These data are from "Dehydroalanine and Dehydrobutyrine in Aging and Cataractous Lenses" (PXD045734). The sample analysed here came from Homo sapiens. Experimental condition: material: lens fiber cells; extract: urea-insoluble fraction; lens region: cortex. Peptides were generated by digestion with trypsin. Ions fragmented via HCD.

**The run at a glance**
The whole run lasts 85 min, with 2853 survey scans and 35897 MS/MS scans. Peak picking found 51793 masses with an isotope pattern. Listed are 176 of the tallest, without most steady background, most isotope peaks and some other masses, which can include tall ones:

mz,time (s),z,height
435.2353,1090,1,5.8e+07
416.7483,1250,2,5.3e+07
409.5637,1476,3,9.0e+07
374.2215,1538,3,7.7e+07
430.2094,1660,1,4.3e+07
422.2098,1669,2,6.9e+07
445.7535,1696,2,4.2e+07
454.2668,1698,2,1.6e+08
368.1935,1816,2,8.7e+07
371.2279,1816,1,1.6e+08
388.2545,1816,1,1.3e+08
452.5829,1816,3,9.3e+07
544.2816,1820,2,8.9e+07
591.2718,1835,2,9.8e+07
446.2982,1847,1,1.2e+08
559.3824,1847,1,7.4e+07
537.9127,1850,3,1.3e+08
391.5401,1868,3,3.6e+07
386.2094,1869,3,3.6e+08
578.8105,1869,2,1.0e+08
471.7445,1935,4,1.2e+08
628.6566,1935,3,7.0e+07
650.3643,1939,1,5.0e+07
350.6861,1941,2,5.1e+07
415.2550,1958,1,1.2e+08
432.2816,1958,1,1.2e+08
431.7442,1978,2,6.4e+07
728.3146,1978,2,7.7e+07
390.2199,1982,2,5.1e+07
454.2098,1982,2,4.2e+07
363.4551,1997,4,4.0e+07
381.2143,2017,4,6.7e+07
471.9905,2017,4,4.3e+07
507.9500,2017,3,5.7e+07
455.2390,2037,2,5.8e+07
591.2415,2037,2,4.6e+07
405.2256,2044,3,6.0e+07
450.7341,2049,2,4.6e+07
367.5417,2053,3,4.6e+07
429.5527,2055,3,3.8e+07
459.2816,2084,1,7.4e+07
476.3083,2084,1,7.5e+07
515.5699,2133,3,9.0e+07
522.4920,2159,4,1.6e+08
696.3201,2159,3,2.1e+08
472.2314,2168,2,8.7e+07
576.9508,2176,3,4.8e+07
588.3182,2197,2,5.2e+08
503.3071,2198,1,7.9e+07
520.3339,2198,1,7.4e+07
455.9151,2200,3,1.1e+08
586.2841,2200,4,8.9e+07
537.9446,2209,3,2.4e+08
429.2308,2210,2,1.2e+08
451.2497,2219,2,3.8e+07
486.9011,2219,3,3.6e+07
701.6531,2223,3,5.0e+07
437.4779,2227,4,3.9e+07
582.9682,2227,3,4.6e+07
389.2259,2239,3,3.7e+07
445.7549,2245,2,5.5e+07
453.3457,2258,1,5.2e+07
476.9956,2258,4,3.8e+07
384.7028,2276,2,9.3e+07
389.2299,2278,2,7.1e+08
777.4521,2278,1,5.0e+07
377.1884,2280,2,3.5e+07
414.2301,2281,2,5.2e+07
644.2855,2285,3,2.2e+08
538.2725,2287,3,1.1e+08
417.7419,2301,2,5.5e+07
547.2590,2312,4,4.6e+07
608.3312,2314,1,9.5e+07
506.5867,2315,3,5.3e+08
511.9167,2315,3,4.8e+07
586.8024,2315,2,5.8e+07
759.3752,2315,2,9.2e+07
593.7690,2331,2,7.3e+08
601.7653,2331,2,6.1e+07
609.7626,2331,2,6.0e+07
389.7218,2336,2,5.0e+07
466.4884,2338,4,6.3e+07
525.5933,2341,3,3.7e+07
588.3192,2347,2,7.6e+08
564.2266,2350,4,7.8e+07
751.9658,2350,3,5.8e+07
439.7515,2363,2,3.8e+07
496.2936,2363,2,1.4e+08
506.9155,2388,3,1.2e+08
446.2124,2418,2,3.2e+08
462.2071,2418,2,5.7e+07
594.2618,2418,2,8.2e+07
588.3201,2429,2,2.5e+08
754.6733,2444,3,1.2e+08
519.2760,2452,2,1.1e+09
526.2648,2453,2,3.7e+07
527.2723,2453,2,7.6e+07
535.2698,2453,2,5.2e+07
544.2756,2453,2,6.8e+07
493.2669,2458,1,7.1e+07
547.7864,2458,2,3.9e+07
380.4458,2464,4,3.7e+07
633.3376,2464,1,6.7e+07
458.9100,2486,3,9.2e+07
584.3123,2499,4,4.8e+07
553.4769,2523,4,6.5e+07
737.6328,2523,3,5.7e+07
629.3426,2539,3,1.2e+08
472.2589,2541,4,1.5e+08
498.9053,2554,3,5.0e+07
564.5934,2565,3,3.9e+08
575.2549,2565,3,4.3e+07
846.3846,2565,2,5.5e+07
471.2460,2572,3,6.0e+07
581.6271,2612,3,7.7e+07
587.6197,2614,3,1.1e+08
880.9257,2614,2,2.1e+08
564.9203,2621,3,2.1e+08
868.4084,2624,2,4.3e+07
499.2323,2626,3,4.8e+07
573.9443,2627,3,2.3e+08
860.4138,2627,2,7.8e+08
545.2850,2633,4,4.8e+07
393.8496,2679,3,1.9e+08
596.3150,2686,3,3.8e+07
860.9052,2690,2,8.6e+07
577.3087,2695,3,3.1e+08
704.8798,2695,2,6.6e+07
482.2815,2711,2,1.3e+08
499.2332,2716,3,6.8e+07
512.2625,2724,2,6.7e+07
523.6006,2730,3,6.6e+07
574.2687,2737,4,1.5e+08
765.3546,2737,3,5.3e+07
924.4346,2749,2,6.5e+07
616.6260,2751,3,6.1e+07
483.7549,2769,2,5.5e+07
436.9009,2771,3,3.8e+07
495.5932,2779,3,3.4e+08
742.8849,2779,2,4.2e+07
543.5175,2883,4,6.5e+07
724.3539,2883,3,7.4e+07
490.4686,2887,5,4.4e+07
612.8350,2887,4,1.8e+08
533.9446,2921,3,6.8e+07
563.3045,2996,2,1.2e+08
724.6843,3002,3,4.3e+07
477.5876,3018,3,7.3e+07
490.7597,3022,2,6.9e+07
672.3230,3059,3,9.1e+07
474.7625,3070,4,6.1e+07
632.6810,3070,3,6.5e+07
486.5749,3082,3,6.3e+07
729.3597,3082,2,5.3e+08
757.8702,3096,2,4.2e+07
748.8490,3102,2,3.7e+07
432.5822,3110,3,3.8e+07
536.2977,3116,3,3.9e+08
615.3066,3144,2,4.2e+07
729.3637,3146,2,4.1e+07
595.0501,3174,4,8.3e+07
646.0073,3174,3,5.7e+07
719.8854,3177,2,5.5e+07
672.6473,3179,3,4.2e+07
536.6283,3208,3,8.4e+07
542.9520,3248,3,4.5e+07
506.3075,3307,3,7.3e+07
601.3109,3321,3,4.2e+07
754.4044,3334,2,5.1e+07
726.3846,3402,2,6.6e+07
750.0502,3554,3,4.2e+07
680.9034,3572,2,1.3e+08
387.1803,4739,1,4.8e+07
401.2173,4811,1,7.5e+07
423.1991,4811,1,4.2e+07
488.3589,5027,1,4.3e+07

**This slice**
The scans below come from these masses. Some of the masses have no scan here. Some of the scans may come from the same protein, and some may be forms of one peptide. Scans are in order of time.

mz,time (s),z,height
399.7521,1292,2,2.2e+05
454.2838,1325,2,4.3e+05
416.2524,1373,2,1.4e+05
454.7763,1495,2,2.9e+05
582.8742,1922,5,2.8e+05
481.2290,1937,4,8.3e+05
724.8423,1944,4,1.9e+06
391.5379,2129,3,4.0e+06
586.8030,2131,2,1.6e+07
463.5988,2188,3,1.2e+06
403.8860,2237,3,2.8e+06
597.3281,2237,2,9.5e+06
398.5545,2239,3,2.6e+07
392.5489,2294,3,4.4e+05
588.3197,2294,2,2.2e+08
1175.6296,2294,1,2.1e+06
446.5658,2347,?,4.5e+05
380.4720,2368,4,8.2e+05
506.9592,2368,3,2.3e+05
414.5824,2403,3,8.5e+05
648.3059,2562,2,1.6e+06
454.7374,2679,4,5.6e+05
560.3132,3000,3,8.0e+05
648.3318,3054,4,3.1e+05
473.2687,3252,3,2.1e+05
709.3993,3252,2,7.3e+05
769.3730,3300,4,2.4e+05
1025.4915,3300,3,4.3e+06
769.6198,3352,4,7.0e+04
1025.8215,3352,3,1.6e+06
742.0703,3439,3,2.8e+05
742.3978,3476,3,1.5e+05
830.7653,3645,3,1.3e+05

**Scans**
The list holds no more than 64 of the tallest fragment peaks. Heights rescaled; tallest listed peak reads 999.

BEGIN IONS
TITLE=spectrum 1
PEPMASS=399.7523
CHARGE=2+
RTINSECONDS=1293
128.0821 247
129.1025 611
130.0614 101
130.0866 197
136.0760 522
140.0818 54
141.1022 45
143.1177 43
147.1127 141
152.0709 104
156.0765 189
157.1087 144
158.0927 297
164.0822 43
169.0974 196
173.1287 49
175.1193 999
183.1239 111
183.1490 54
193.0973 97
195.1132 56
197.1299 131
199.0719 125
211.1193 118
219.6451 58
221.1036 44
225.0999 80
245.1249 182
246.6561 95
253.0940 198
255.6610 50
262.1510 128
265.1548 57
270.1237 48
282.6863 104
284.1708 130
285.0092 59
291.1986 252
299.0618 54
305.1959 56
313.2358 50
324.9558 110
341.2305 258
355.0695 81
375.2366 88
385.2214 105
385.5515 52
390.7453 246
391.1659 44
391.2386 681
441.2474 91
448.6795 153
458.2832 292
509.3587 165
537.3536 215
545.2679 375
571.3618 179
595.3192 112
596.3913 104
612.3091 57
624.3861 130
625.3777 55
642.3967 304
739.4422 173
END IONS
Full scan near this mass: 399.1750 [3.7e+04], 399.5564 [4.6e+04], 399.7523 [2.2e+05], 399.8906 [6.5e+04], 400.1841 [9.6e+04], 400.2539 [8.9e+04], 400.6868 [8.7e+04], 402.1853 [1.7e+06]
Assignments: y1-H2O at 157.1087 | y1-NH3 at 158.0927 | y1 at 175.1193 | b2-NH3 at 211.1193 | b4++ at 219.6451 | y2-NH3 at 245.1249 | y2 at 262.1510 | a3 at 313.2358 | b3 at 341.2305 | prec-H2O++ at 390.7453 | prec-NH3++ at 391.2386 | y4-NH3 at 441.2474 | a5 at 509.3587 | b5 at 537.3536 | y5 at 571.3618 | a6 at 596.3913 | b6 at 624.3861 | y6 at 642.3967
Best match: RAIPVSR
Confidence: 99%
Source protein: Alpha-crystallin A chain (CRYAA, P02489)

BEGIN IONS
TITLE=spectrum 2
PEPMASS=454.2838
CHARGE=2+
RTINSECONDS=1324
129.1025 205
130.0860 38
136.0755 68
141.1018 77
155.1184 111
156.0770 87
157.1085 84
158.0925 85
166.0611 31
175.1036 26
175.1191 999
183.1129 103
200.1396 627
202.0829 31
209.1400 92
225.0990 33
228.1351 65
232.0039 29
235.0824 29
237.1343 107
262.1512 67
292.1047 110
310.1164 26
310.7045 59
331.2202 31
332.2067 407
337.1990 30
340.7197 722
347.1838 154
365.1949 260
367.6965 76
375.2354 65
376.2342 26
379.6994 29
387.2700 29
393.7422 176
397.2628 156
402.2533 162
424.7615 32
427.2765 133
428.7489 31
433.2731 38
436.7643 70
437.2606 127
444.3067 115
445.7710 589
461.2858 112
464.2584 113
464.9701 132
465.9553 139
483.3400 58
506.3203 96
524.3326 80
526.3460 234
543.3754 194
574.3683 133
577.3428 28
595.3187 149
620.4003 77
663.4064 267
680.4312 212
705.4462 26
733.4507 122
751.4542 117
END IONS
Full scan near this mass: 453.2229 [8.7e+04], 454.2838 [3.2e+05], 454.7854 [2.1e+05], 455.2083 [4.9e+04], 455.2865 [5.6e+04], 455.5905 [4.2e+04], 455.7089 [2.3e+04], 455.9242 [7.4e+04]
Assignments: y1-H2O at 157.1085 | y1-NH3 at 158.0925 | y1 at 175.1191 | a2 at 200.1396 | internal-HV-CO at 209.1400 | b2 at 228.1351 | internal-HV at 237.1343 | y2 at 331.2202 | y5-NH3++ at 332.2067 | a3 at 337.1990 | y5++ at 340.7197 | b3-H2O at 347.1838 | b3 at 365.1949 | y6++ at 397.2628 | y3-NH3 at 427.2765 | y3 at 444.3067 | prec-NH3++ at 445.7710 | b4 at 464.2584 | internal-HVIR at 506.3203 | y4-NH3 at 526.3460 | y4 at 543.3754 | b5 at 577.3428 | y5-NH3 at 663.4064 | y5 at 680.4312 | b6 at 733.4507
Best match: NIHVIRR
Confidence: 98%
Source protein: Glutathione synthetase (GSS, P48637)

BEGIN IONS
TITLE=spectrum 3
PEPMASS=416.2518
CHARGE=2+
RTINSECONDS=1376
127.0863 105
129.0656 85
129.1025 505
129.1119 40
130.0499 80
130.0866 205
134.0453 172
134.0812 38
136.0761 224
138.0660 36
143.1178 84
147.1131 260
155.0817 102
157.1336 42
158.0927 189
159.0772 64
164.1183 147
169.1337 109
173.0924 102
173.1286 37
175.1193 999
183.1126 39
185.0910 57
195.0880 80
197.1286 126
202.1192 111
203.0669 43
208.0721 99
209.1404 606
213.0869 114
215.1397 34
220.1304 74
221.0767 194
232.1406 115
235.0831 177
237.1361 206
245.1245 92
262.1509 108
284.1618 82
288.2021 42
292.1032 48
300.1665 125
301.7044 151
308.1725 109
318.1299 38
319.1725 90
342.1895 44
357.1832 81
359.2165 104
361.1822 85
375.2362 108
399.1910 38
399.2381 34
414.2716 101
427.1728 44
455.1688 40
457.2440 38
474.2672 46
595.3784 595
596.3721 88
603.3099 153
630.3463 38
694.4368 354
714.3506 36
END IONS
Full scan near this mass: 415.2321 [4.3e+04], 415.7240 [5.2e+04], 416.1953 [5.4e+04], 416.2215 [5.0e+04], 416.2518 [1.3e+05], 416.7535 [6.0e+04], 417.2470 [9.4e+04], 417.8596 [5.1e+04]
Assignments: y1-NH3 at 158.0927 | y1 at 175.1193 | a2 at 209.1404 | b2 at 237.1361 | y2 at 288.2021 | internal-GHL at 308.1725 | y5 at 595.3784 | y6 at 694.4368
Best match: HVGHLLR
Confidence: 85%
Source protein: Glutathione synthetase (GSS, P48637)

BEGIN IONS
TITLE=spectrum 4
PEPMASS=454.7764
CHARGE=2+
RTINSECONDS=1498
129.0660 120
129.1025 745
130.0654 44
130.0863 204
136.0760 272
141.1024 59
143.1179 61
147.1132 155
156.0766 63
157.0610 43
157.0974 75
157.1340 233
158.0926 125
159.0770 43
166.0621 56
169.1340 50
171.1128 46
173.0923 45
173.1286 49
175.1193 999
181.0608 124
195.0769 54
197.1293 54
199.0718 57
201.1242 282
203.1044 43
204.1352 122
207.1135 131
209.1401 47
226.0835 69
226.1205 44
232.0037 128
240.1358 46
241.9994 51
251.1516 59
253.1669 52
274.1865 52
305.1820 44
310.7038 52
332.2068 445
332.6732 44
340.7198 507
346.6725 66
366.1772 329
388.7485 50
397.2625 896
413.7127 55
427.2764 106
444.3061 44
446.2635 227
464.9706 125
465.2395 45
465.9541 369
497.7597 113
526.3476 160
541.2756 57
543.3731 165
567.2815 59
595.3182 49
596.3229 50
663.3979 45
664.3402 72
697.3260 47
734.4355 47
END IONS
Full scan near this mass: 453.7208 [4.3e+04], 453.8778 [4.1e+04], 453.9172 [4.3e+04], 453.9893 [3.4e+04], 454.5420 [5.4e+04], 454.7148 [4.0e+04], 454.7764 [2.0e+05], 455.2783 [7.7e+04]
Relative to scan 2, this peptide measures about 0.99 Da heavier. The peaks in common include that scan's y1, y3, y4, y5++ and y6++. Moved by the same mass: scan 2's b3 to 366.1772, b6 to 734.4355.
Assignments: y1-NH3 at 158.0926 | y1 at 175.1193 | a2 at 201.1242 | internal-IH at 251.1516 | y5-NH3++ at 332.2068 | y5++ at 340.7198 | b3 at 366.1772 | y6-NH3++ at 388.7485 | y6++ at 397.2625 | y3-NH3 at 427.2764 | y3 at 444.3061 | prec-NH3++ at 446.2635 | y4-NH3 at 526.3476 | y4 at 543.3731 | b6 at 734.4355
Best match: N[Deamidated]IHVIRR
Confidence: 99%
Source protein: Glutathione synthetase (GSS, P48637)

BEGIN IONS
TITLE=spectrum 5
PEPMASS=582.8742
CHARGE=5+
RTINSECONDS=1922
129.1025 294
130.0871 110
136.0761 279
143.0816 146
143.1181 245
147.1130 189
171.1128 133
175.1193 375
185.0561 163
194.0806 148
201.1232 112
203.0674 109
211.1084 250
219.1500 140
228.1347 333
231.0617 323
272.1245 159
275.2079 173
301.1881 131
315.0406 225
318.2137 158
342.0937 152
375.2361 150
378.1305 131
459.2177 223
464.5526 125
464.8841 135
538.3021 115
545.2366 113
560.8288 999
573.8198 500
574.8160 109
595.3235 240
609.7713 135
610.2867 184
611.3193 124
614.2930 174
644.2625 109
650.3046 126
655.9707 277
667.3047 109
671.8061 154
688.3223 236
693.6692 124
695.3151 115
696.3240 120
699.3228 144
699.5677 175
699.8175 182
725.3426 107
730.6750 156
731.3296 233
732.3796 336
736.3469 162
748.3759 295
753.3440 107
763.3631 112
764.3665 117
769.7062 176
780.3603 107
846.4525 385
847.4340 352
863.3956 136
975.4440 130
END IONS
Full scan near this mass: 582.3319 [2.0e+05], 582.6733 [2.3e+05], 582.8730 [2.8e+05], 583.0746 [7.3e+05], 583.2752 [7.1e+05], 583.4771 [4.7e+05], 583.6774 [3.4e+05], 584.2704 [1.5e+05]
Assignments: Imm-Y at 136.0761 | y1 at 175.1193 | b2-NH3 at 211.1084 | b2 at 228.1347 | y3 at 375.2361 | internal-DDF at 378.1305 | y11+++ at 464.5526 | y11+++ iso1 at 464.8841 | y4 at 538.3021 | y9-NH3++ at 545.2366 | y5 at 595.3235 | y11++ at 696.3240 | y18+++ at 736.3469 | y6 at 748.3759 | y12++ at 753.3440 | y7 at 863.3956
Best match: VQDDFVEIHGKHNERQDDH[Oxidation]GYISR
Confidence: 35%
Source protein: Alpha-crystallin A chain (CRYAA, P02489), if the peptide is right

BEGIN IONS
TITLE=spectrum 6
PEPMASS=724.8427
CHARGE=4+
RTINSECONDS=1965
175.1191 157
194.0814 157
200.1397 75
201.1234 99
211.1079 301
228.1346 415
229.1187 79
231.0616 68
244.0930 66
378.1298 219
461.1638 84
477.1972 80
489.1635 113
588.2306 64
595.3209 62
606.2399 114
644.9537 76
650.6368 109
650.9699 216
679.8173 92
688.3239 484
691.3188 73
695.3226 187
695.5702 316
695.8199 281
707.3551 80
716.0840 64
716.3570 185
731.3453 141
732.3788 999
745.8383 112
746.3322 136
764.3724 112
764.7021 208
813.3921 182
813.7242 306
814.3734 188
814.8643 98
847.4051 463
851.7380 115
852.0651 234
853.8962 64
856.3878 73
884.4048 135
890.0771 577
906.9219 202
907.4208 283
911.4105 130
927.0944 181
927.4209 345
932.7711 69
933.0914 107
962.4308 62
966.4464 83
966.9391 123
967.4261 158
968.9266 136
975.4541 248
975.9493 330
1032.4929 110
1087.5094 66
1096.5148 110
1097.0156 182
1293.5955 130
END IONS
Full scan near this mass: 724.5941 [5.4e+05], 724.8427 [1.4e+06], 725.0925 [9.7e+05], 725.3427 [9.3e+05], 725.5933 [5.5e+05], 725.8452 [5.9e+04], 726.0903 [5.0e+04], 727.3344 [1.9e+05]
Assignments: y1 at 175.1191 | a2 at 200.1397 | internal-IS at 201.1234 | b2-NH3 at 211.1079 | b2 at 228.1346 | internal-VE at 229.1187 | internal-DD at 231.0616 | internal-QD at 244.0930 | internal-DDF at 378.1298 | internal-DDFV at 477.1972 | b5-NH3 at 588.2306 | y5 at 595.3209 | y16+++ at 650.6368 | y16+++ iso1 at 650.9699 | y11++ at 688.3239 | y18+++ at 731.3453 | y6 at 732.3788 | y12++ at 745.8383 | y19+++ at 764.3724 | y19+++ iso1 at 764.7021 | y20+++ at 813.3921 | y20+++ iso1 at 813.7242 | y13++ at 814.3734 | y7 at 847.4051 | y21+++ at 851.7380 | y21+++ iso1 at 852.0651 | y22+++ at 890.0771 | y15++ at 906.9219 | y15++ iso1 at 907.4208 | y23+++ at 932.7711 | y8 at 962.4308 | y16-H2O++ at 966.4464 | y16-NH3++ at 966.9391 | y16++ at 975.4541 | y16++ iso1 at 975.9493 | y18-H2O++ at 1087.5094 | y18++ at 1096.5148 | y18++ iso1 at 1097.0156
Best match: VQDDFVEIHGKHN[Deamidated]ERQDDHGYISR selected as M+1
Confidence: 85%
Source protein: Alpha-crystallin A chain (CRYAA, P02489)

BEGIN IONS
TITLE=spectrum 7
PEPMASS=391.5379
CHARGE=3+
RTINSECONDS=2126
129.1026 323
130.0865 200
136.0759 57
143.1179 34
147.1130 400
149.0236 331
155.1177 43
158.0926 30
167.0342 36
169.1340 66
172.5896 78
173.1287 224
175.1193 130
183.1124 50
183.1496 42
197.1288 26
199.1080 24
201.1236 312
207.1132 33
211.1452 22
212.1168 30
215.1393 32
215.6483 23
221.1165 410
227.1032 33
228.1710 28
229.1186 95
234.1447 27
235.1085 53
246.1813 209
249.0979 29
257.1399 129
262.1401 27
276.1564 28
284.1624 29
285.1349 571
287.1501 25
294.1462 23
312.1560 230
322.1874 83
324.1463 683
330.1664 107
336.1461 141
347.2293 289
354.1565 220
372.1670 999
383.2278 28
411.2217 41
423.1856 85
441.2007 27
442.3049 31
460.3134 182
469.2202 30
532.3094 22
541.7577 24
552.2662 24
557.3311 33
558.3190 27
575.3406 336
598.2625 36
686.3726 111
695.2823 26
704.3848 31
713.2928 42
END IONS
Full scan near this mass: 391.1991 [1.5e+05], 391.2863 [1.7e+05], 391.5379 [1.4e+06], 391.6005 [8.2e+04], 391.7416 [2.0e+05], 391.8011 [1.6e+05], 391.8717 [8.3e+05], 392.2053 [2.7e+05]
Assignments: y1-H2O at 129.1026 | y1-NH3 at 130.0865 | y1 at 147.1130 | internal-TV-CO at 173.1287 | internal-TV-H2O at 183.1124 | internal-LT-H2O at 197.1288 | internal-PE-CO at 199.1080 | internal-TV at 201.1236 | internal-FS-CO at 207.1132 | internal-LT at 215.1393 | internal-PE at 227.1032 | y2-H2O at 228.1710 | internal-DL at 229.1186 | internal-FS at 235.1085 | y2 at 246.1813 | a2 at 257.1399 | b2 at 285.1349 | internal-DLT-H2O at 312.1560 | internal-DLT at 330.1664 | y3 at 347.2293 | b3-H2O at 354.1565 | b3 at 372.1670 | y4-H2O at 442.3049 | y4 at 460.3134 | b4 at 469.2202 | y5-H2O at 557.3311 | y5-NH3 at 558.3190 | y5 at 575.3406 | b5 at 598.2625 | y6-H2O at 686.3726 | b6-H2O at 695.2823 | y6 at 704.3848 | b6 at 713.2928
Best match: HFSPEDLTVK
Confidence: 99%
Source protein: Alpha-crystallin A chain (CRYAA, P02489)

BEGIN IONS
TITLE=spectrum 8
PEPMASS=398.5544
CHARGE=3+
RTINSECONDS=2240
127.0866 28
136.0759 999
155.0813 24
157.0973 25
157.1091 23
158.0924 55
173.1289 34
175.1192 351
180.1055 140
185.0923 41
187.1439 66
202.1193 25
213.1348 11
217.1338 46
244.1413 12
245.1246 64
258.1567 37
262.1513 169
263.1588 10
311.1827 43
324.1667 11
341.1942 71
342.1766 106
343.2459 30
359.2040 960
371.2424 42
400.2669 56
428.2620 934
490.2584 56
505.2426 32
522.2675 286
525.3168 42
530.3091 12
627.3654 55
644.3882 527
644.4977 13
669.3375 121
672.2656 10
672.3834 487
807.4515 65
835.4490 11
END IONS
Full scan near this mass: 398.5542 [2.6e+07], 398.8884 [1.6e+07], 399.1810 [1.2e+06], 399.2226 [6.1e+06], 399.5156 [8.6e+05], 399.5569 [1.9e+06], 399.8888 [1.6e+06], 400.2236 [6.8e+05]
Assignments: internal-GP-CO at 127.0866 | Imm-Y at 136.0759 | internal-GP at 155.0813 | internal-PS-CO at 157.0973 | y1-H2O at 157.1091 | y1-NH3 at 158.0924 | y1 at 175.1192 | y3++ at 180.1055 | internal-PS at 185.0923 | y2-H2O at 244.1413 | y2-NH3 at 245.1246 | b2 at 258.1567 | y2 at 262.1513 | b5++ at 263.1588 | y3-H2O at 341.1942 | y3-NH3 at 342.1766 | a3 at 343.2459 | y3 at 359.2040 | b3 at 371.2424 | a4 at 400.2669 | b4 at 428.2620 | y4-NH3 at 505.2426 | y4 at 522.2675 | b5 at 525.3168 | a6 at 644.3882 | y5 at 669.3375 | b6 at 672.3834 | a7 at 807.4515 | b7 at 835.4490
Best match: RTLGPFYPSR
Confidence: 99%
Source protein: Alpha-crystallin A chain (CRYAA, P02489)

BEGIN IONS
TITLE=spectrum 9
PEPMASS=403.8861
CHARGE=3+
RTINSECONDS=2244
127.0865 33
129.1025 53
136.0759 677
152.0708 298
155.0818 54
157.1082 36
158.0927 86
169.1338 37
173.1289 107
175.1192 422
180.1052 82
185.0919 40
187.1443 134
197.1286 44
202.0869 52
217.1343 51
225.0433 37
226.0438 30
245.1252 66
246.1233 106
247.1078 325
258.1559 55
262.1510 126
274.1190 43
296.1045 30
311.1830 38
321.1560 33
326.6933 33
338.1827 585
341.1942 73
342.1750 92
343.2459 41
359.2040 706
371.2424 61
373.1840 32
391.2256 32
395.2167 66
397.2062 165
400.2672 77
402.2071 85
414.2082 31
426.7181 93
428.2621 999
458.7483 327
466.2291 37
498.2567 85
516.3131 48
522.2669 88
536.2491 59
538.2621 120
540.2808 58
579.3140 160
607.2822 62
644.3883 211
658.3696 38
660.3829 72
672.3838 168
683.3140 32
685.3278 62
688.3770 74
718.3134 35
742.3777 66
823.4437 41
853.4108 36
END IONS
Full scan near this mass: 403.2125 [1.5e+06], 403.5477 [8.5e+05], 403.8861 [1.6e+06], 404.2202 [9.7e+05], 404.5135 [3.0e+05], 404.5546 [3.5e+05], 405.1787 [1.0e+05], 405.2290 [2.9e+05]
Assignments: nothing assigned
Best match: not identified

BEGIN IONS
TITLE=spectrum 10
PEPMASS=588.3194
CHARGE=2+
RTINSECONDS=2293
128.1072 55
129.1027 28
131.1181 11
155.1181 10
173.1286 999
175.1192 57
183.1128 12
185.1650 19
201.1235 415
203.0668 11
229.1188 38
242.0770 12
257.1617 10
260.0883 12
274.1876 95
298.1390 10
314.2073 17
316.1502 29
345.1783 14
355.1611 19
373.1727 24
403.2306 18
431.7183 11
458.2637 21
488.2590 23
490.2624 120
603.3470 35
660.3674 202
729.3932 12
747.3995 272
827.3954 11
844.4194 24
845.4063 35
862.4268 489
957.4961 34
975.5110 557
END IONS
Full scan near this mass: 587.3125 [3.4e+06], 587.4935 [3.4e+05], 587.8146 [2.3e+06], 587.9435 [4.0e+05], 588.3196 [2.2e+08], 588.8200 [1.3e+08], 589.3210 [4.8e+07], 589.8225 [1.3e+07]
Assignments: a2 at 173.1286 | y1 at 175.1192 | b2-H2O at 183.1128 | b2 at 201.1235 | internal-DS at 203.0668 | internal-LD at 229.1188 | internal-DSG-H2O at 242.0770 | y2-NH3 at 257.1617 | internal-DSG at 260.0883 | y2 at 274.1876 | internal-LDS-H2O at 298.1390 | b3 at 314.2073 | internal-LDS at 316.1502 | internal-SGIS at 345.1783 | internal-LDSG at 373.1727 | y3 at 403.2306 | y8++ at 431.7183 | y9++ at 488.2590 | y4 at 490.2624 | y5 at 603.3470 | y6 at 660.3674 | y7-H2O at 729.3932 | y7 at 747.3995 | y8-H2O at 844.4194 | y8-NH3 at 845.4063 | y8 at 862.4268 | y9-H2O at 957.4961 | y9 at 975.5110
Best match: TVLDSGISEVR
Confidence: 99%
Source protein: Alpha-crystallin A chain (CRYAA, P02489)

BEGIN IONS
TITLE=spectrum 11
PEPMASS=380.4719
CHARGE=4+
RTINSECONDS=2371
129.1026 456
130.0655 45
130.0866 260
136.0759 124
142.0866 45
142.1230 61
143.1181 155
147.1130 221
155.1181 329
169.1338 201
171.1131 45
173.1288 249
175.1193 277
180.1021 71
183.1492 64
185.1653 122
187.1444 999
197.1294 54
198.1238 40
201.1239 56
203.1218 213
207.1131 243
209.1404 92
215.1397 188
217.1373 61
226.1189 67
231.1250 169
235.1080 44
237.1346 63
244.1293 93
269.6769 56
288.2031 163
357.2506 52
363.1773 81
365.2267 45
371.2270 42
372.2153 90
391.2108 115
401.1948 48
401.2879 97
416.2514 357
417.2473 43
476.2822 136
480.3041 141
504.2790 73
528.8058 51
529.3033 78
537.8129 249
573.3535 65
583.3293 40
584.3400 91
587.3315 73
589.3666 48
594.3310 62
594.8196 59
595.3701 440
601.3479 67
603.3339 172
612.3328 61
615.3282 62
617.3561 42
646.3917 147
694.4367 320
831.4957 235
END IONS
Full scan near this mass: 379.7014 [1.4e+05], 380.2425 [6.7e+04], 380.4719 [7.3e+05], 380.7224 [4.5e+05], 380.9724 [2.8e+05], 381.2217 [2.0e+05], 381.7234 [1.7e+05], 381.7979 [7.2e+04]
Compared with scan 3, the neutral mass is about 687.37 Da heavier. Shared peaks include scan 3's y1, y2, y5 and y6.
Assignments: y1 at 175.1193 | a2 at 187.1444 | b2-H2O at 197.1294 | internal-HV-CO at 209.1404 | b2 at 215.1397 | internal-HV at 237.1346 | internal-N[Deamidated]K at 244.1293 | y4++ at 269.6769 | y2 at 288.2031 | y3 at 401.2879 | y7++ at 416.2514 | y8++ at 480.3041 | y9-NH3++ at 529.3033 | y9++ at 537.8129 | y10-NH3++ at 594.8196 | y5 at 595.3701 | y10++ at 603.3339 | y6 at 694.4367 | y7 at 831.4957
Best match: TLVMN[Deamidated]KHVGHLLR
Confidence: 90%
Source protein: Glutathione synthetase (GSS, P48637)

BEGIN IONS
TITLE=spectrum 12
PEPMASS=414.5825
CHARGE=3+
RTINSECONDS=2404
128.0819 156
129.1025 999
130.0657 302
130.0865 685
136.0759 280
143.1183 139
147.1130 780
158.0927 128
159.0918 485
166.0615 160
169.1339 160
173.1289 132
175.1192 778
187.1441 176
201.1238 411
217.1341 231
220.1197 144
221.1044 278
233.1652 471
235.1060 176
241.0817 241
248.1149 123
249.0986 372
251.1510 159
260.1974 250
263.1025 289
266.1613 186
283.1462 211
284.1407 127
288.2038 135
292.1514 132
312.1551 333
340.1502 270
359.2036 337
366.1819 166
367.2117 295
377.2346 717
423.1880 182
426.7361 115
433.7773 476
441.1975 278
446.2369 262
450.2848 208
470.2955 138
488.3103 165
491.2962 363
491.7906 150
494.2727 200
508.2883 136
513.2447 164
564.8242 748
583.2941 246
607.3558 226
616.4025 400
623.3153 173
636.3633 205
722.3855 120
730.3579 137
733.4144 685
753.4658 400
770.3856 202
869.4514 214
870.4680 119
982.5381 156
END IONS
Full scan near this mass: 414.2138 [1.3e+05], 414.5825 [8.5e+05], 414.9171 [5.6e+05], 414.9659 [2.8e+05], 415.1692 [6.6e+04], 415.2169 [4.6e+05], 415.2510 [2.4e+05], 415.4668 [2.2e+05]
Assignments: y1-H2O at 129.1025 | y1-NH3 at 130.0865 | y1 at 147.1130 | a2 at 233.1652 | y2 at 260.1974 | y6++ at 377.2346 | y7++ at 433.7773 | y4-H2O at 470.2955 | y4 at 488.3103 | y8++ at 491.2962 | internal-DIHK at 494.2727 | internal-IHKQ[Deamidated] at 508.2883 | internal-FDIH at 513.2447 | y9++ at 564.8242 | y5 at 616.4025 | y6 at 753.4658 | b8 at 982.5381
Best match: LFDIHKQ[Deamidated]VLK
Confidence: 95%
Source protein: Glutathione synthetase (GSS, P48637)

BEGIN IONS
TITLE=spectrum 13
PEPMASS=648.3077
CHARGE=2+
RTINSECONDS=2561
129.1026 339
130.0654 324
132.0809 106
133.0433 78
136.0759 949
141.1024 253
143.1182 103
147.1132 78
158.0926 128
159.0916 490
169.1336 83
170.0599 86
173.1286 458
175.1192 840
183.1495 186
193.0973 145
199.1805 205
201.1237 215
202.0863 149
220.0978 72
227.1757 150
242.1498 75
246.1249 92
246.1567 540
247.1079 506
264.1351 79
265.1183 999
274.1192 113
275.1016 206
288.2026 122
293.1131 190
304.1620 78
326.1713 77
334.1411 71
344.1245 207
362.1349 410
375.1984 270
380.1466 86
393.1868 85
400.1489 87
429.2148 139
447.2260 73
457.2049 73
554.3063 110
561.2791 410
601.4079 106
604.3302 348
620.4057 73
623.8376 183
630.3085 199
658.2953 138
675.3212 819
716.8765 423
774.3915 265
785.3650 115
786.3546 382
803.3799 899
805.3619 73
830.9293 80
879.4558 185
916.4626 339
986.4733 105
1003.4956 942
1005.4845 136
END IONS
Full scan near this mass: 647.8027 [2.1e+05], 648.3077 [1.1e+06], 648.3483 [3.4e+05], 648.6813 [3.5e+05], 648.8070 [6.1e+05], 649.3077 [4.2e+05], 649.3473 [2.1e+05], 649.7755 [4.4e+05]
Assignments: Imm-Y at 136.0759 | y1-NH3 at 158.0926 | Imm-W at 159.0916 | internal-SL-CO at 173.1286 | y1 at 175.1192 | internal-SL at 201.1237 | internal-LQ at 242.1498 | y2 at 246.1567 | a2 at 265.1183 | b2-H2O at 275.1016 | b2 at 293.1131 | b3-H2O at 362.1349 | y3 at 375.1984 | b3 at 380.1466 | y6-H2O++ at 393.1868 | y4 at 561.2791 | y5-NH3 at 658.2953 | y5 at 675.3212 | y6-H2O at 785.3650 | y6-NH3 at 786.3546 | y6 at 803.3799 | y7 at 916.4626 | y8-NH3 at 986.4733 | y8 at 1003.4956
Best match: Q[Deamidated]YSLQNWEAR
Confidence: 98%
Source protein: Glutathione synthetase (GSS, P48637)

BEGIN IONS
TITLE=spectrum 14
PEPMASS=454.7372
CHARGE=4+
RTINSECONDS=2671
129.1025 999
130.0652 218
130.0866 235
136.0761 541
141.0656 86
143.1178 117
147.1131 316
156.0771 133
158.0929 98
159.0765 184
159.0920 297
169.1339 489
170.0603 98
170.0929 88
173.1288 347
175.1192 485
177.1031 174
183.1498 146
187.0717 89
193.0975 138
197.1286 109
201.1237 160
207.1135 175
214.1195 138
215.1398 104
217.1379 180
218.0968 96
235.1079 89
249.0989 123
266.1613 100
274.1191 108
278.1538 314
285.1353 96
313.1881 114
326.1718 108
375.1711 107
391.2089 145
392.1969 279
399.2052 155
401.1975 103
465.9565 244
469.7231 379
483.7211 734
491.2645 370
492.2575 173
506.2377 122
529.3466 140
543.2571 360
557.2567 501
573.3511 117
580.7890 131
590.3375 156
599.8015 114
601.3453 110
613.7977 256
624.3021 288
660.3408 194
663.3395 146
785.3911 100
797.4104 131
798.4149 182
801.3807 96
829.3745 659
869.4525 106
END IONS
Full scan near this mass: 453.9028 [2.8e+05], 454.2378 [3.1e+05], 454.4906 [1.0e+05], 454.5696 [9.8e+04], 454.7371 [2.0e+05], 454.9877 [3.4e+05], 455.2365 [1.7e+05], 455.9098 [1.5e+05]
Assignments: y1-H2O at 129.1025 | y1-NH3 at 130.0866 | Imm-Y at 136.0761 | y1 at 147.1131 | Imm-W at 159.0920 | a1 at 193.0975 | y2 at 278.1538 | internal-VVN at 313.1881 | y3-NH3 at 375.1711 | y3 at 392.1969 | b6++ at 483.7211 | y4 at 491.2645 | b3 at 506.2377 | b7++ at 557.2567 | y5 at 590.3375 | b8++ at 613.7977 | b9++ at 663.3395 | y12++ at 798.4149 | a5 at 801.3807 | b5 at 829.3745
Best match: [Carbamidomethyl]-YREWHHFLVVNMK
Confidence: 80%
Runners-up: YRE[Carbamidomethyl]WHHFLVVNMK, 5%
The site of the modification is ambiguous.
Source protein: Phosphatidylethanolamine-binding protein 1 (PEBP1, P30086)

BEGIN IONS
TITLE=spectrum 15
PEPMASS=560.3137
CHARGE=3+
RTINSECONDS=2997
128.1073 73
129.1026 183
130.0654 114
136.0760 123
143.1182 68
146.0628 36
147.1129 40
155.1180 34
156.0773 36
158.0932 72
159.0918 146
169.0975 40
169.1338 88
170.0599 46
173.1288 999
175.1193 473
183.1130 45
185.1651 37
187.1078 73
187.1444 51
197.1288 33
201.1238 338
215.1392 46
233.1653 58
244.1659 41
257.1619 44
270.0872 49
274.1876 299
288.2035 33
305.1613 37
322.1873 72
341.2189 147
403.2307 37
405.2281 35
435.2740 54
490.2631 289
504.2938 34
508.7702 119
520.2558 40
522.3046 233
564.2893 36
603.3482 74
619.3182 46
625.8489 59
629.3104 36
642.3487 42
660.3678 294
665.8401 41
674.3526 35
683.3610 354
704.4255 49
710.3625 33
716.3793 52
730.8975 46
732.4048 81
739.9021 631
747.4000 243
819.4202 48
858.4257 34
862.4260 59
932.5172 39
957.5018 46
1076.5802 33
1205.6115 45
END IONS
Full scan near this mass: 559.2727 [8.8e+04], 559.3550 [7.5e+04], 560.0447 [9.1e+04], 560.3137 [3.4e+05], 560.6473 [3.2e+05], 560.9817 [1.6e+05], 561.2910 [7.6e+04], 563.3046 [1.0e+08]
Against scan 10, the neutral mass is about 503.30 Da heavier. The peaks in common include that scan's y1, y2, y3, y4, y5, y6, y7 and y8. Moved by the same mass, divided by the ion's charge: scan 10's y9++ to 739.9021 (y13++ here).
Assignments: y1-NH3 at 158.0932 | a2 at 173.1288 | y1 at 175.1193 | b2-H2O at 183.1130 | b2 at 201.1238 | y2-NH3 at 257.1619 | y2 at 274.1876 | y3 at 403.2307 | internal-FRT at 405.2281 | y4 at 490.2631 | b4 at 504.2938 | y5 at 603.3482 | y6 at 660.3678 | y13-H2O++ at 730.8975 | y13++ at 739.9021 | y7 at 747.4000 | y8 at 862.4260 | b8 at 932.5172 | y9-H2O at 957.5018 | b10 at 1076.5802
Best match: SLFRTVLDSGISEVR
Confidence: 99%
Source protein: Alpha-crystallin A chain (CRYAA, P02489)

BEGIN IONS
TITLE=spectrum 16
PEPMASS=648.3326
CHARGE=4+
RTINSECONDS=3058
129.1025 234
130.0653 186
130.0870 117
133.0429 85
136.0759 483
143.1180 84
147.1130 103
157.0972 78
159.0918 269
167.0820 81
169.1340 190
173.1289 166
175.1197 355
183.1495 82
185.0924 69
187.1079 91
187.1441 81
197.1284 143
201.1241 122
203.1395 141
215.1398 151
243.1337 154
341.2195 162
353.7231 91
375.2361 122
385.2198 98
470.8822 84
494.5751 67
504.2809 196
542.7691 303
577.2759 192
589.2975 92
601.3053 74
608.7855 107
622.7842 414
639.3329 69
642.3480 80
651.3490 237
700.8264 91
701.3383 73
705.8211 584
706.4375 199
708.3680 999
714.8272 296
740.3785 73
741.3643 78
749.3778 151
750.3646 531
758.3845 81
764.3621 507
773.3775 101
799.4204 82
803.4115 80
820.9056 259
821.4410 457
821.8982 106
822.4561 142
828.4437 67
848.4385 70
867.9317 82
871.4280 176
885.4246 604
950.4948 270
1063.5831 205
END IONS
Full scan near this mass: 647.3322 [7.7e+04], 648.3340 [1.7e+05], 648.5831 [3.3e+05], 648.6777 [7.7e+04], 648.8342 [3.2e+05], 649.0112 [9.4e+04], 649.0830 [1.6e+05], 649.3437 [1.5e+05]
Assignments: y1 at 175.1197 | y10-NH3++ at 589.2975 | y5 at 651.3490 | b14++ at 764.3621 | b15++ at 820.9056 | y7 at 821.4410 | b16++ at 885.4246 | y8 at 950.4948 | y9 at 1063.5831
Best match: RSPEARAQ[Deamidated]EALN[Deamidated]AMIEAVESFLR
Confidence: 50%
Source protein: Pleckstrin homology domain-containing family G member 6 (PLEKHG6, Q3KR16), if the peptide is right

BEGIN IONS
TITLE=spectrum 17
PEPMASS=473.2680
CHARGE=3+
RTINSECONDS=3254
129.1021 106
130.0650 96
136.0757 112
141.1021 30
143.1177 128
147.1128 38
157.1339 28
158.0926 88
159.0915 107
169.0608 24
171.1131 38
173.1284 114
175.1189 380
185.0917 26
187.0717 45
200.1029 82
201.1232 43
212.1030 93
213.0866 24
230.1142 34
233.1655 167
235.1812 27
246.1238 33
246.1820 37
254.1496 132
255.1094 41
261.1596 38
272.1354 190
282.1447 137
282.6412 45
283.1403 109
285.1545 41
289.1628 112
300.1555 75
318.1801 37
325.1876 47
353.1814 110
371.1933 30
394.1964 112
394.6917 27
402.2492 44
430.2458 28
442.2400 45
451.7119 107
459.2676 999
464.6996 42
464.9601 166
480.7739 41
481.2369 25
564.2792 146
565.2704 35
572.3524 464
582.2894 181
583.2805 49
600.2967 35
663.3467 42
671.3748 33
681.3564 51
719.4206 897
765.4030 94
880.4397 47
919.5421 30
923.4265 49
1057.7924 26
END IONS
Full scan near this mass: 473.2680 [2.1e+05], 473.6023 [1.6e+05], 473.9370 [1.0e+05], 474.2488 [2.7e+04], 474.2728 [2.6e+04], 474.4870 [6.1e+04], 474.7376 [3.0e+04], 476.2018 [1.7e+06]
Assignments: internal-GI-CO at 143.1177 | y1-NH3 at 158.0926 | b2-H2O at 169.0608 | internal-GI at 171.1131 | internal-TV-CO at 173.1284 | y1 at 175.1189 | b2 at 187.0717 | internal-AQ at 200.1029 | internal-TV at 201.1232 | internal-QT-H2O at 212.1030 | internal-QT at 230.1142 | internal-FL-CO at 233.1655 | internal-FL at 261.1596 | y2-NH3 at 272.1354 | b3-H2O at 282.1447 | internal-GLN at 285.1545 | y2 at 289.1628 | b3 at 300.1555 | internal-FLG at 318.1801 | b4-H2O at 353.1814 | b4 at 371.1933 | y3 at 402.2492 | y4-NH3 at 442.2400 | y4 at 459.2676 | b5-H2O at 481.2369 | y5 at 572.3524 | b6-H2O at 582.2894 | b6 at 600.2967 | b7-H2O at 681.3564 | y6 at 719.4206 | y8 at 919.5421
Best match: EGIAQTVFLGLNR
Confidence: 99%
Source protein: Glutathione synthetase (GSS, P48637)

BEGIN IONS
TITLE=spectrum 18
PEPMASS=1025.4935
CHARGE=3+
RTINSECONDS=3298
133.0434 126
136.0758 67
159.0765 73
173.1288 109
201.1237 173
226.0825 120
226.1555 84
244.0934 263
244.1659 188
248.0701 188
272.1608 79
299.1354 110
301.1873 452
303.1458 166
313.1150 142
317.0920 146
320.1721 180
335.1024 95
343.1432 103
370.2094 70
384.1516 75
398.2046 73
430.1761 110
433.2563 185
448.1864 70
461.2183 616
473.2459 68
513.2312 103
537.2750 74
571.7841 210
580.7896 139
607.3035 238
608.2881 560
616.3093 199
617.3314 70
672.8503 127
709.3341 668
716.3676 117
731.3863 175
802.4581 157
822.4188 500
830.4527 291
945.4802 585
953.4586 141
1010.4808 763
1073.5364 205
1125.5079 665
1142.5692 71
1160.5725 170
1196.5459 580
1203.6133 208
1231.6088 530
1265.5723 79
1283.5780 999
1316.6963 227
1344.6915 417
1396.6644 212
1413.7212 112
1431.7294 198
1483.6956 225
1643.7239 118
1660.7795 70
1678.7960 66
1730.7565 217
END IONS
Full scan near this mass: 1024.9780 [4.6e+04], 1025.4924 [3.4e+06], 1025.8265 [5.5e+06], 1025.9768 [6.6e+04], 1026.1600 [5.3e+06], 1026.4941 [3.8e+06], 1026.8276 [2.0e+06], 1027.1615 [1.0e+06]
Assignments: Imm-C(cam) at 133.0434 | Imm-Y at 136.0758 | internal-SA at 159.0765 | internal-LS-CO at 173.1288 | internal-LS at 201.1237 | y2-H2O at 226.1555 | internal-DQ at 244.0934 | y2 at 244.1659 | internal-SC[Carbamidomethyl] at 248.0701 | internal-SAL at 272.1608 | internal-PSN at 299.1354 | y3 at 301.1873 | b2-NH3 at 303.1458 | internal-SC[Carbamidomethyl]S-H2O at 317.0920 | b2 at 320.1721 | internal-SC[Carbamidomethyl]S at 335.1024 | internal-PSNV at 398.2046 | b3 at 433.2563 | internal-LSC[Carbamidomethyl]S at 448.1864 | y4 at 461.2183 | b8++ at 473.2459 | internal-PSNVD at 513.2312 | b9++ at 537.2750 | b10-H2O++ at 571.7841 | b10++ at 580.7896 | b11-H2O++ at 607.3035 | y5 at 608.2881 | b11++ at 616.3093 | b12++ at 672.8503 | y6 at 709.3341 | b13++ at 716.3676 | b6 at 731.3863 | a7 at 802.4581 | y7 at 822.4188 | b7 at 830.4527 | b8 at 945.4802 | y8 at 953.4586 | y9 at 1010.4808 | b9 at 1073.5364 | y10 at 1125.5079 | b10-H2O at 1142.5692 | b10 at 1160.5725 | y11 at 1196.5459 | a11 at 1203.6133 | b11 at 1231.6088 | y12-H2O at 1265.5723 | y12 at 1283.5780 | a12 at 1316.6963 | b12 at 1344.6915 | y13 at 1396.6644 | b13-H2O at 1413.7212 | b13 at 1431.7294 | y14 at 1483.6956 | y15 at 1643.7239 | b15-H2O at 1660.7795 | b15 at 1678.7960 | y16 at 1730.7565
Best match: YRLPSNVDQSALSC[Carbamidomethyl]SLSADGMLTFC[Carbamidomethyl]GPK
Confidence: 99%
Source protein: Alpha-crystallin A chain (CRYAA, P02489)

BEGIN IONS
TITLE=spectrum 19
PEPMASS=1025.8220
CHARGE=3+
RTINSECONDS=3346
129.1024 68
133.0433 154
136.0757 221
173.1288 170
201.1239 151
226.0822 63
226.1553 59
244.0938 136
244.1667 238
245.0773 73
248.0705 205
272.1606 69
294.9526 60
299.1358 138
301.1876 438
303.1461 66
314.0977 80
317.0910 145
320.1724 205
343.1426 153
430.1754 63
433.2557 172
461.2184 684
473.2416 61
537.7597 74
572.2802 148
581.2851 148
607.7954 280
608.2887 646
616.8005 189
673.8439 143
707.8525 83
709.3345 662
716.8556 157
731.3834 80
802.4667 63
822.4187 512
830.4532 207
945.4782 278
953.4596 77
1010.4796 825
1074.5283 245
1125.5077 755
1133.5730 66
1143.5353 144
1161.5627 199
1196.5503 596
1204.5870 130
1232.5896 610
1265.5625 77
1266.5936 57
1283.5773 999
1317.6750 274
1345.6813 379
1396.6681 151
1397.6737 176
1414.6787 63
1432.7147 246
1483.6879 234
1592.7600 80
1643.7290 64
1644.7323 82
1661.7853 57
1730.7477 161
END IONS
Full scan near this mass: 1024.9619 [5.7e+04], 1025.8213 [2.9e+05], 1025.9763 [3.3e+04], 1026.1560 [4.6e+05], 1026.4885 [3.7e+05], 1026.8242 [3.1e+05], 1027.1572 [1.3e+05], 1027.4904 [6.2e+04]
Compared with scan 18, this peptide measures about 0.99 Da heavier. The peaks in common include scan 18's y9, y10, y11, y12, y13, y14, y15 and y16. Shifted by that mass, divided by the ion's charge: that scan's b9 to 1074.5283, b9++ to 537.7597, b10 to 1161.5627, b10++ to 581.2851, b11 to 1232.5896.
Assignments: y1-H2O at 129.1024 | Imm-C(cam) at 133.0433 | Imm-Y at 136.0757 | internal-LS-CO at 173.1288 | internal-LS at 201.1239 | y2-H2O at 226.1553 | internal-ADG at 244.0938 | y2 at 244.1667 | internal-DQ[Deamidated] at 245.0773 | internal-SC[Carbamidomethyl] at 248.0705 | internal-SAL at 272.1606 | internal-PSN at 299.1358 | y3 at 301.1876 | b2-NH3 at 303.1461 | b2 at 320.1724 | b3 at 433.2557 | y4 at 461.2184 | b8++ at 473.2416 | b9++ at 537.7597 | b10-H2O++ at 572.2802 | b10++ at 581.2851 | b11-H2O++ at 607.7954 | y5 at 608.2887 | b11++ at 616.8005 | b13-H2O++ at 707.8525 | y6 at 709.3345 | b13++ at 716.8556 | b6 at 731.3834 | y7 at 822.4187 | b7 at 830.4532 | b8 at 945.4782 | y8 at 953.4596 | y9 at 1010.4796 | b9 at 1074.5283 | y10 at 1125.5077 | b10-H2O at 1143.5353 | b10 at 1161.5627 | y11 at 1196.5503 | b11 at 1232.5896 | y12-H2O at 1265.5625 | y12 at 1283.5773 | a12 at 1317.6750 | b12 at 1345.6813 | y13 at 1396.6681 | y13 iso1 at 1397.6737 | b13-H2O at 1414.6787 | b13 at 1432.7147 | y14 at 1483.6879 | b14 at 1592.7600 | y15 at 1643.7290 | y15 iso1 at 1644.7323 | b15-H2O at 1661.7853 | y16 at 1730.7477
Best match: YRLPSNVDQ[Deamidated]SALSC[Carbamidomethyl]SLSADGMLTFC[Carbamidomethyl]GPK
Confidence: 99%
Source protein: Alpha-crystallin A chain (CRYAA, P02489)

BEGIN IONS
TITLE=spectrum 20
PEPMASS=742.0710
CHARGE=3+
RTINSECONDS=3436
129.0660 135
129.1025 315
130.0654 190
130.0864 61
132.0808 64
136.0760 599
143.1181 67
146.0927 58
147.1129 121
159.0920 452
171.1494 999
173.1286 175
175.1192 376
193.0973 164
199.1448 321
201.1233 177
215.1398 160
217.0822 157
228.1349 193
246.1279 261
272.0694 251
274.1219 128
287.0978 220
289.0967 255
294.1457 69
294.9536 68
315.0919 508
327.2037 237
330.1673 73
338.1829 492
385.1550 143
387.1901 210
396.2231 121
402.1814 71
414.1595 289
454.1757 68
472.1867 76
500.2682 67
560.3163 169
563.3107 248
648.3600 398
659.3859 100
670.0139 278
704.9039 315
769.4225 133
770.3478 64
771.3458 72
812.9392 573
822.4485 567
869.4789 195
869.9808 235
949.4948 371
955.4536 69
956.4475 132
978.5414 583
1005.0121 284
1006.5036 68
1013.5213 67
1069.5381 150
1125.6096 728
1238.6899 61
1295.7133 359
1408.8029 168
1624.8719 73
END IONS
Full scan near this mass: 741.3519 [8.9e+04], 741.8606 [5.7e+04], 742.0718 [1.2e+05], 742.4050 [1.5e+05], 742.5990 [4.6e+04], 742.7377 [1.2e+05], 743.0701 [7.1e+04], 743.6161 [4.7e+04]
Assignments: y1-H2O at 129.1025 | y1-NH3 at 130.0864 | Imm-Y at 136.0760 | y1 at 147.1129 | a2 at 171.1494 | internal-IS-CO at 173.1286 | b2 at 199.1448 | internal-IS at 201.1233 | internal-SE at 217.0822 | internal-VQ at 228.1349 | internal-C[Carbamidomethyl]I-CO at 246.1279 | internal-C[Carbamidomethyl]I at 274.1219 | internal-QC[Carbamidomethyl] at 289.0967 | b3 at 327.2037 | internal-ISE at 330.1673 | y3-NH3 at 387.1901 | internal-QC[Carbamidomethyl]I at 402.1814 | y4 at 560.3163 | y9++ at 563.3107 | y11++ at 648.3600 | y5 at 659.3859 | y12++ at 704.9039 | y13++ at 769.4225 | y14++ at 812.9392 | y6 at 822.4485 | y15++ at 869.4789 | y15++ iso1 at 869.9808 | y16++ at 949.4948 | y8 at 978.5414 | y17-NH3++ at 1005.0121 | y17++ at 1013.5213 | y9 at 1125.6096 | y10 at 1238.6899 | y11 at 1295.7133 | y12 at 1408.8029 | y14 at 1624.8719
Best match: VVQC[Carbamidomethyl]ISELGIFGVYVRQEK
Confidence: 99%
Source protein: Glutathione synthetase (GSS, P48637)

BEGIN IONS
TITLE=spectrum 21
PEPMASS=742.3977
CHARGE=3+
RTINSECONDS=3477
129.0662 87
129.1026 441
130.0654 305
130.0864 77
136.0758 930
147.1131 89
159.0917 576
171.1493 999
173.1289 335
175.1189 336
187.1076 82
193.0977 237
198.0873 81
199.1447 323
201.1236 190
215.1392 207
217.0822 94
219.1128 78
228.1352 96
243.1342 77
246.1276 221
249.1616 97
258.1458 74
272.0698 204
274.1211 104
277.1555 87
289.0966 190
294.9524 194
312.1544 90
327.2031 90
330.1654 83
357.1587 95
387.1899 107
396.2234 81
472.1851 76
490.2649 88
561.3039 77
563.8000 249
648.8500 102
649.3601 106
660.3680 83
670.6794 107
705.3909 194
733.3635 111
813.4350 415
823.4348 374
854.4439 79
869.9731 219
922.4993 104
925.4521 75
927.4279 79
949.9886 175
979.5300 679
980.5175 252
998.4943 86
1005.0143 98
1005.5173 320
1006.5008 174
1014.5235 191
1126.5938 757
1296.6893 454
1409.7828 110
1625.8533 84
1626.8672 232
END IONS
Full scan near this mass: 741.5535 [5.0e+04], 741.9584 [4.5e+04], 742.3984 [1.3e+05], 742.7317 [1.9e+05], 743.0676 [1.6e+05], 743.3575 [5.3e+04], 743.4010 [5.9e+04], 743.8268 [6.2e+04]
Against scan 20, the neutral mass is about 0.98 Da heavier. Shared peaks include scan 20's b2, b3 and y1. Shifted by that mass: that scan's y4 to 561.3039, y5 to 660.3680, y6 to 823.4348, y8 to 979.5300, y9 to 1126.5938.
Assignments: y1-H2O at 129.1026 | y1-NH3 at 130.0864 | Imm-Y at 136.0758 | y1 at 147.1131 | a2 at 171.1493 | internal-IS-CO at 173.1289 | b2 at 199.1447 | internal-IS at 201.1236 | internal-EL-CO at 215.1392 | internal-SE at 217.0822 | internal-VQ at 228.1352 | internal-EL at 243.1342 | internal-C[Carbamidomethyl]I-CO at 246.1276 | y2-H2O at 258.1458 | internal-C[Carbamidomethyl]I at 274.1211 | internal-QC[Carbamidomethyl] at 289.0966 | internal-ISE-H2O at 312.1544 | b3 at 327.2031 | internal-ISE at 330.1654 | y3-H2O at 387.1899 | y8++ at 490.2649 | y4 at 561.3039 | y9++ at 563.8000 | y11++ at 648.8500 | y5 at 660.3680 | y12++ at 705.3909 | y14++ at 813.4350 | y6 at 823.4348 | y15++ at 869.9731 | y7 at 922.4993 | y16++ at 949.9886 | y8 at 979.5300 | y17-H2O++ at 1005.0143 | y17-NH3++ at 1005.5173 | y9 at 1126.5938 | y11 at 1296.6893 | y12 at 1409.7828 | y14 at 1625.8533
Best match: VVQC[Carbamidomethyl]ISELGIFGVYVRQ[Deamidated]EK
Confidence: 99%
Source protein: Glutathione synthetase (GSS, P48637)

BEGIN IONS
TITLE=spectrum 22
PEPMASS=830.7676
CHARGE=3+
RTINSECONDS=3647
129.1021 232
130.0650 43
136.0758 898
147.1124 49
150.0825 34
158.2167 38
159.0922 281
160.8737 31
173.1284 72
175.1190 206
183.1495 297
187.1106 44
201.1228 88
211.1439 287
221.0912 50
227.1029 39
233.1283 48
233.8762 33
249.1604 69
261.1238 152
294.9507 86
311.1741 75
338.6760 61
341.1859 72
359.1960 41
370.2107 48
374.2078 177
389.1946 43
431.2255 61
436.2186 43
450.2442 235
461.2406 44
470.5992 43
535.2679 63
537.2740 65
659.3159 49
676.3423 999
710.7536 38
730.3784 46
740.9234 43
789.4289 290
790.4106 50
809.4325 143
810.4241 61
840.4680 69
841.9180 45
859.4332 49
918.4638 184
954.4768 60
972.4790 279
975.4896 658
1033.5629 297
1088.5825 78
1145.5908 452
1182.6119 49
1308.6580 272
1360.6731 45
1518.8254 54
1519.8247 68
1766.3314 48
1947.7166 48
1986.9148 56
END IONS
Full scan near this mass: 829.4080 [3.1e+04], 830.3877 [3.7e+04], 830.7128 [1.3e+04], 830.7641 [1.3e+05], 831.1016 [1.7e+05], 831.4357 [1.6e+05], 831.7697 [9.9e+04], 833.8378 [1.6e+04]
Assignments: Imm-Y at 136.0758 | y1 at 175.1190 | internal-PL-CO at 183.1495 | internal-PL at 211.1439 | b2 at 221.0912 | internal-PQ[Deamidated] at 227.1029 | internal-PY-CO at 233.1283 | internal-PY at 261.1238 | y6++ at 338.6760 | internal-GKSP at 370.2107 | internal-PYL at 374.2078 | internal-PLYG at 431.2255 | b4 at 436.2186 | y4 at 450.2442 | internal-SPYL at 461.2406 | b9++ at 535.2679 | internal-PYLY at 537.2740 | y6-NH3 at 659.3159 | y6 at 676.3423 | y7 at 789.4289 | b7 at 809.4325 | y8 at 918.4638 | b8-H2O at 954.4768 | b8 at 972.4790 | y9 at 975.4896 | y10 at 1088.5825 | y11 at 1145.5908 | b10 at 1182.6119 | y12 at 1308.6580 | y14 at 1518.8254 | y14 iso1 at 1519.8247
Best match: YGKSPYLYPLYGLGELPQ[Deamidated]GFAR
Confidence: 95%
Source protein: Rab GDP dissociation inhibitor beta (GDI2, P50395) (or a close relative)

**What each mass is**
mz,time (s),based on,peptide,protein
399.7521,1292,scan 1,RAIPVSR,CRYAA
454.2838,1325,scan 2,NIHVIRR,GSS
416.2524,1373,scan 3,HVGHLLR,GSS
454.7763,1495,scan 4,N[Deamidated]IHVIRR,GSS
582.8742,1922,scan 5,VQDDFVEIHGKHNERQDDH[Oxidation]GYISR (only a guess),"CRYAA, if the peptide is right"
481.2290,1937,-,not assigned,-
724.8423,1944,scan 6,VQDDFVEIHGKHN[Deamidated]ERQDDHGYISR selected as M+1,CRYAA
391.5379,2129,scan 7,HFSPEDLTVK,CRYAA
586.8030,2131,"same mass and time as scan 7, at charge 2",HFSPEDLTVK,CRYAA
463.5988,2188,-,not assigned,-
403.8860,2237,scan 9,not assigned,-
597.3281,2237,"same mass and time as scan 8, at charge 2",RTLGPFYPSR,CRYAA
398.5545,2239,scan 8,RTLGPFYPSR,CRYAA
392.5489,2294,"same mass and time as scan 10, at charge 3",TVLDSGISEVR,CRYAA
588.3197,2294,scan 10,TVLDSGISEVR,CRYAA
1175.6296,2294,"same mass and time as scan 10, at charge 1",TVLDSGISEVR,CRYAA
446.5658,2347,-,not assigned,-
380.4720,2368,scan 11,TLVMN[Deamidated]KHVGHLLR,GSS
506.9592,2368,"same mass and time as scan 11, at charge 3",TLVMN[Deamidated]KHVGHLLR,GSS
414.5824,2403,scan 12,LFDIHKQ[Deamidated]VLK,GSS
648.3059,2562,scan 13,Q[Deamidated]YSLQNWEAR,GSS
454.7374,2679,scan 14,[Carbamidomethyl]-YREWHHFLVVNMK (site uncertain),PEBP1
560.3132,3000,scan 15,SLFRTVLDSGISEVR,CRYAA
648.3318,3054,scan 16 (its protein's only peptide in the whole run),RSPEARAQ[Deamidated]EALN[Deamidated]AMIEAVESFLR (only a guess),"PLEKHG6, if the peptide is right (rests on one peptide)"
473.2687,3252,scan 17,EGIAQTVFLGLNR,GSS
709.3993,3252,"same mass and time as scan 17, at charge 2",EGIAQTVFLGLNR,GSS
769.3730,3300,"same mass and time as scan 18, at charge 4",YRLPSNVDQSALSC[Carbamidomethyl]SLSADGMLTFC[Carbamidomethyl]GPK,CRYAA
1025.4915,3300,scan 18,YRLPSNVDQSALSC[Carbamidomethyl]SLSADGMLTFC[Carbamidomethyl]GPK,CRYAA
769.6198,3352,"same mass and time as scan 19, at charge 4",YRLPSNVDQ[Deamidated]SALSC[Carbamidomethyl]SLSADGMLTFC[Carbamidomethyl]GPK,CRYAA
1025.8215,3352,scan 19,YRLPSNVDQ[Deamidated]SALSC[Carbamidomethyl]SLSADGMLTFC[Carbamidomethyl]GPK,CRYAA
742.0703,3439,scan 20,VVQC[Carbamidomethyl]ISELGIFGVYVRQEK,GSS
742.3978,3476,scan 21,VVQC[Carbamidomethyl]ISELGIFGVYVRQ[Deamidated]EK,GSS
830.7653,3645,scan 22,YGKSPYLYPLYGLGELPQ[Deamidated]GFAR,GDI2 (or a close relative)

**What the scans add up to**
- Scans 1, 6, 7, 8, 10, 15, 18 and 19: 7 peptides of Alpha-crystallin A chain (CRYAA, P02489). These scans cover residues 12-21, 51-65, 79-112, 118-145 and 157-163 of its 173 residues. Scan 5 may belong here too.
- Scans 2, 3, 4, 11, 12, 13, 17, 20 and 21: 7 peptides of Glutathione synthetase (GSS, P48637). These scans cover residues 103-125, 231-237, 274-283 and 419-450 of its 474 residues.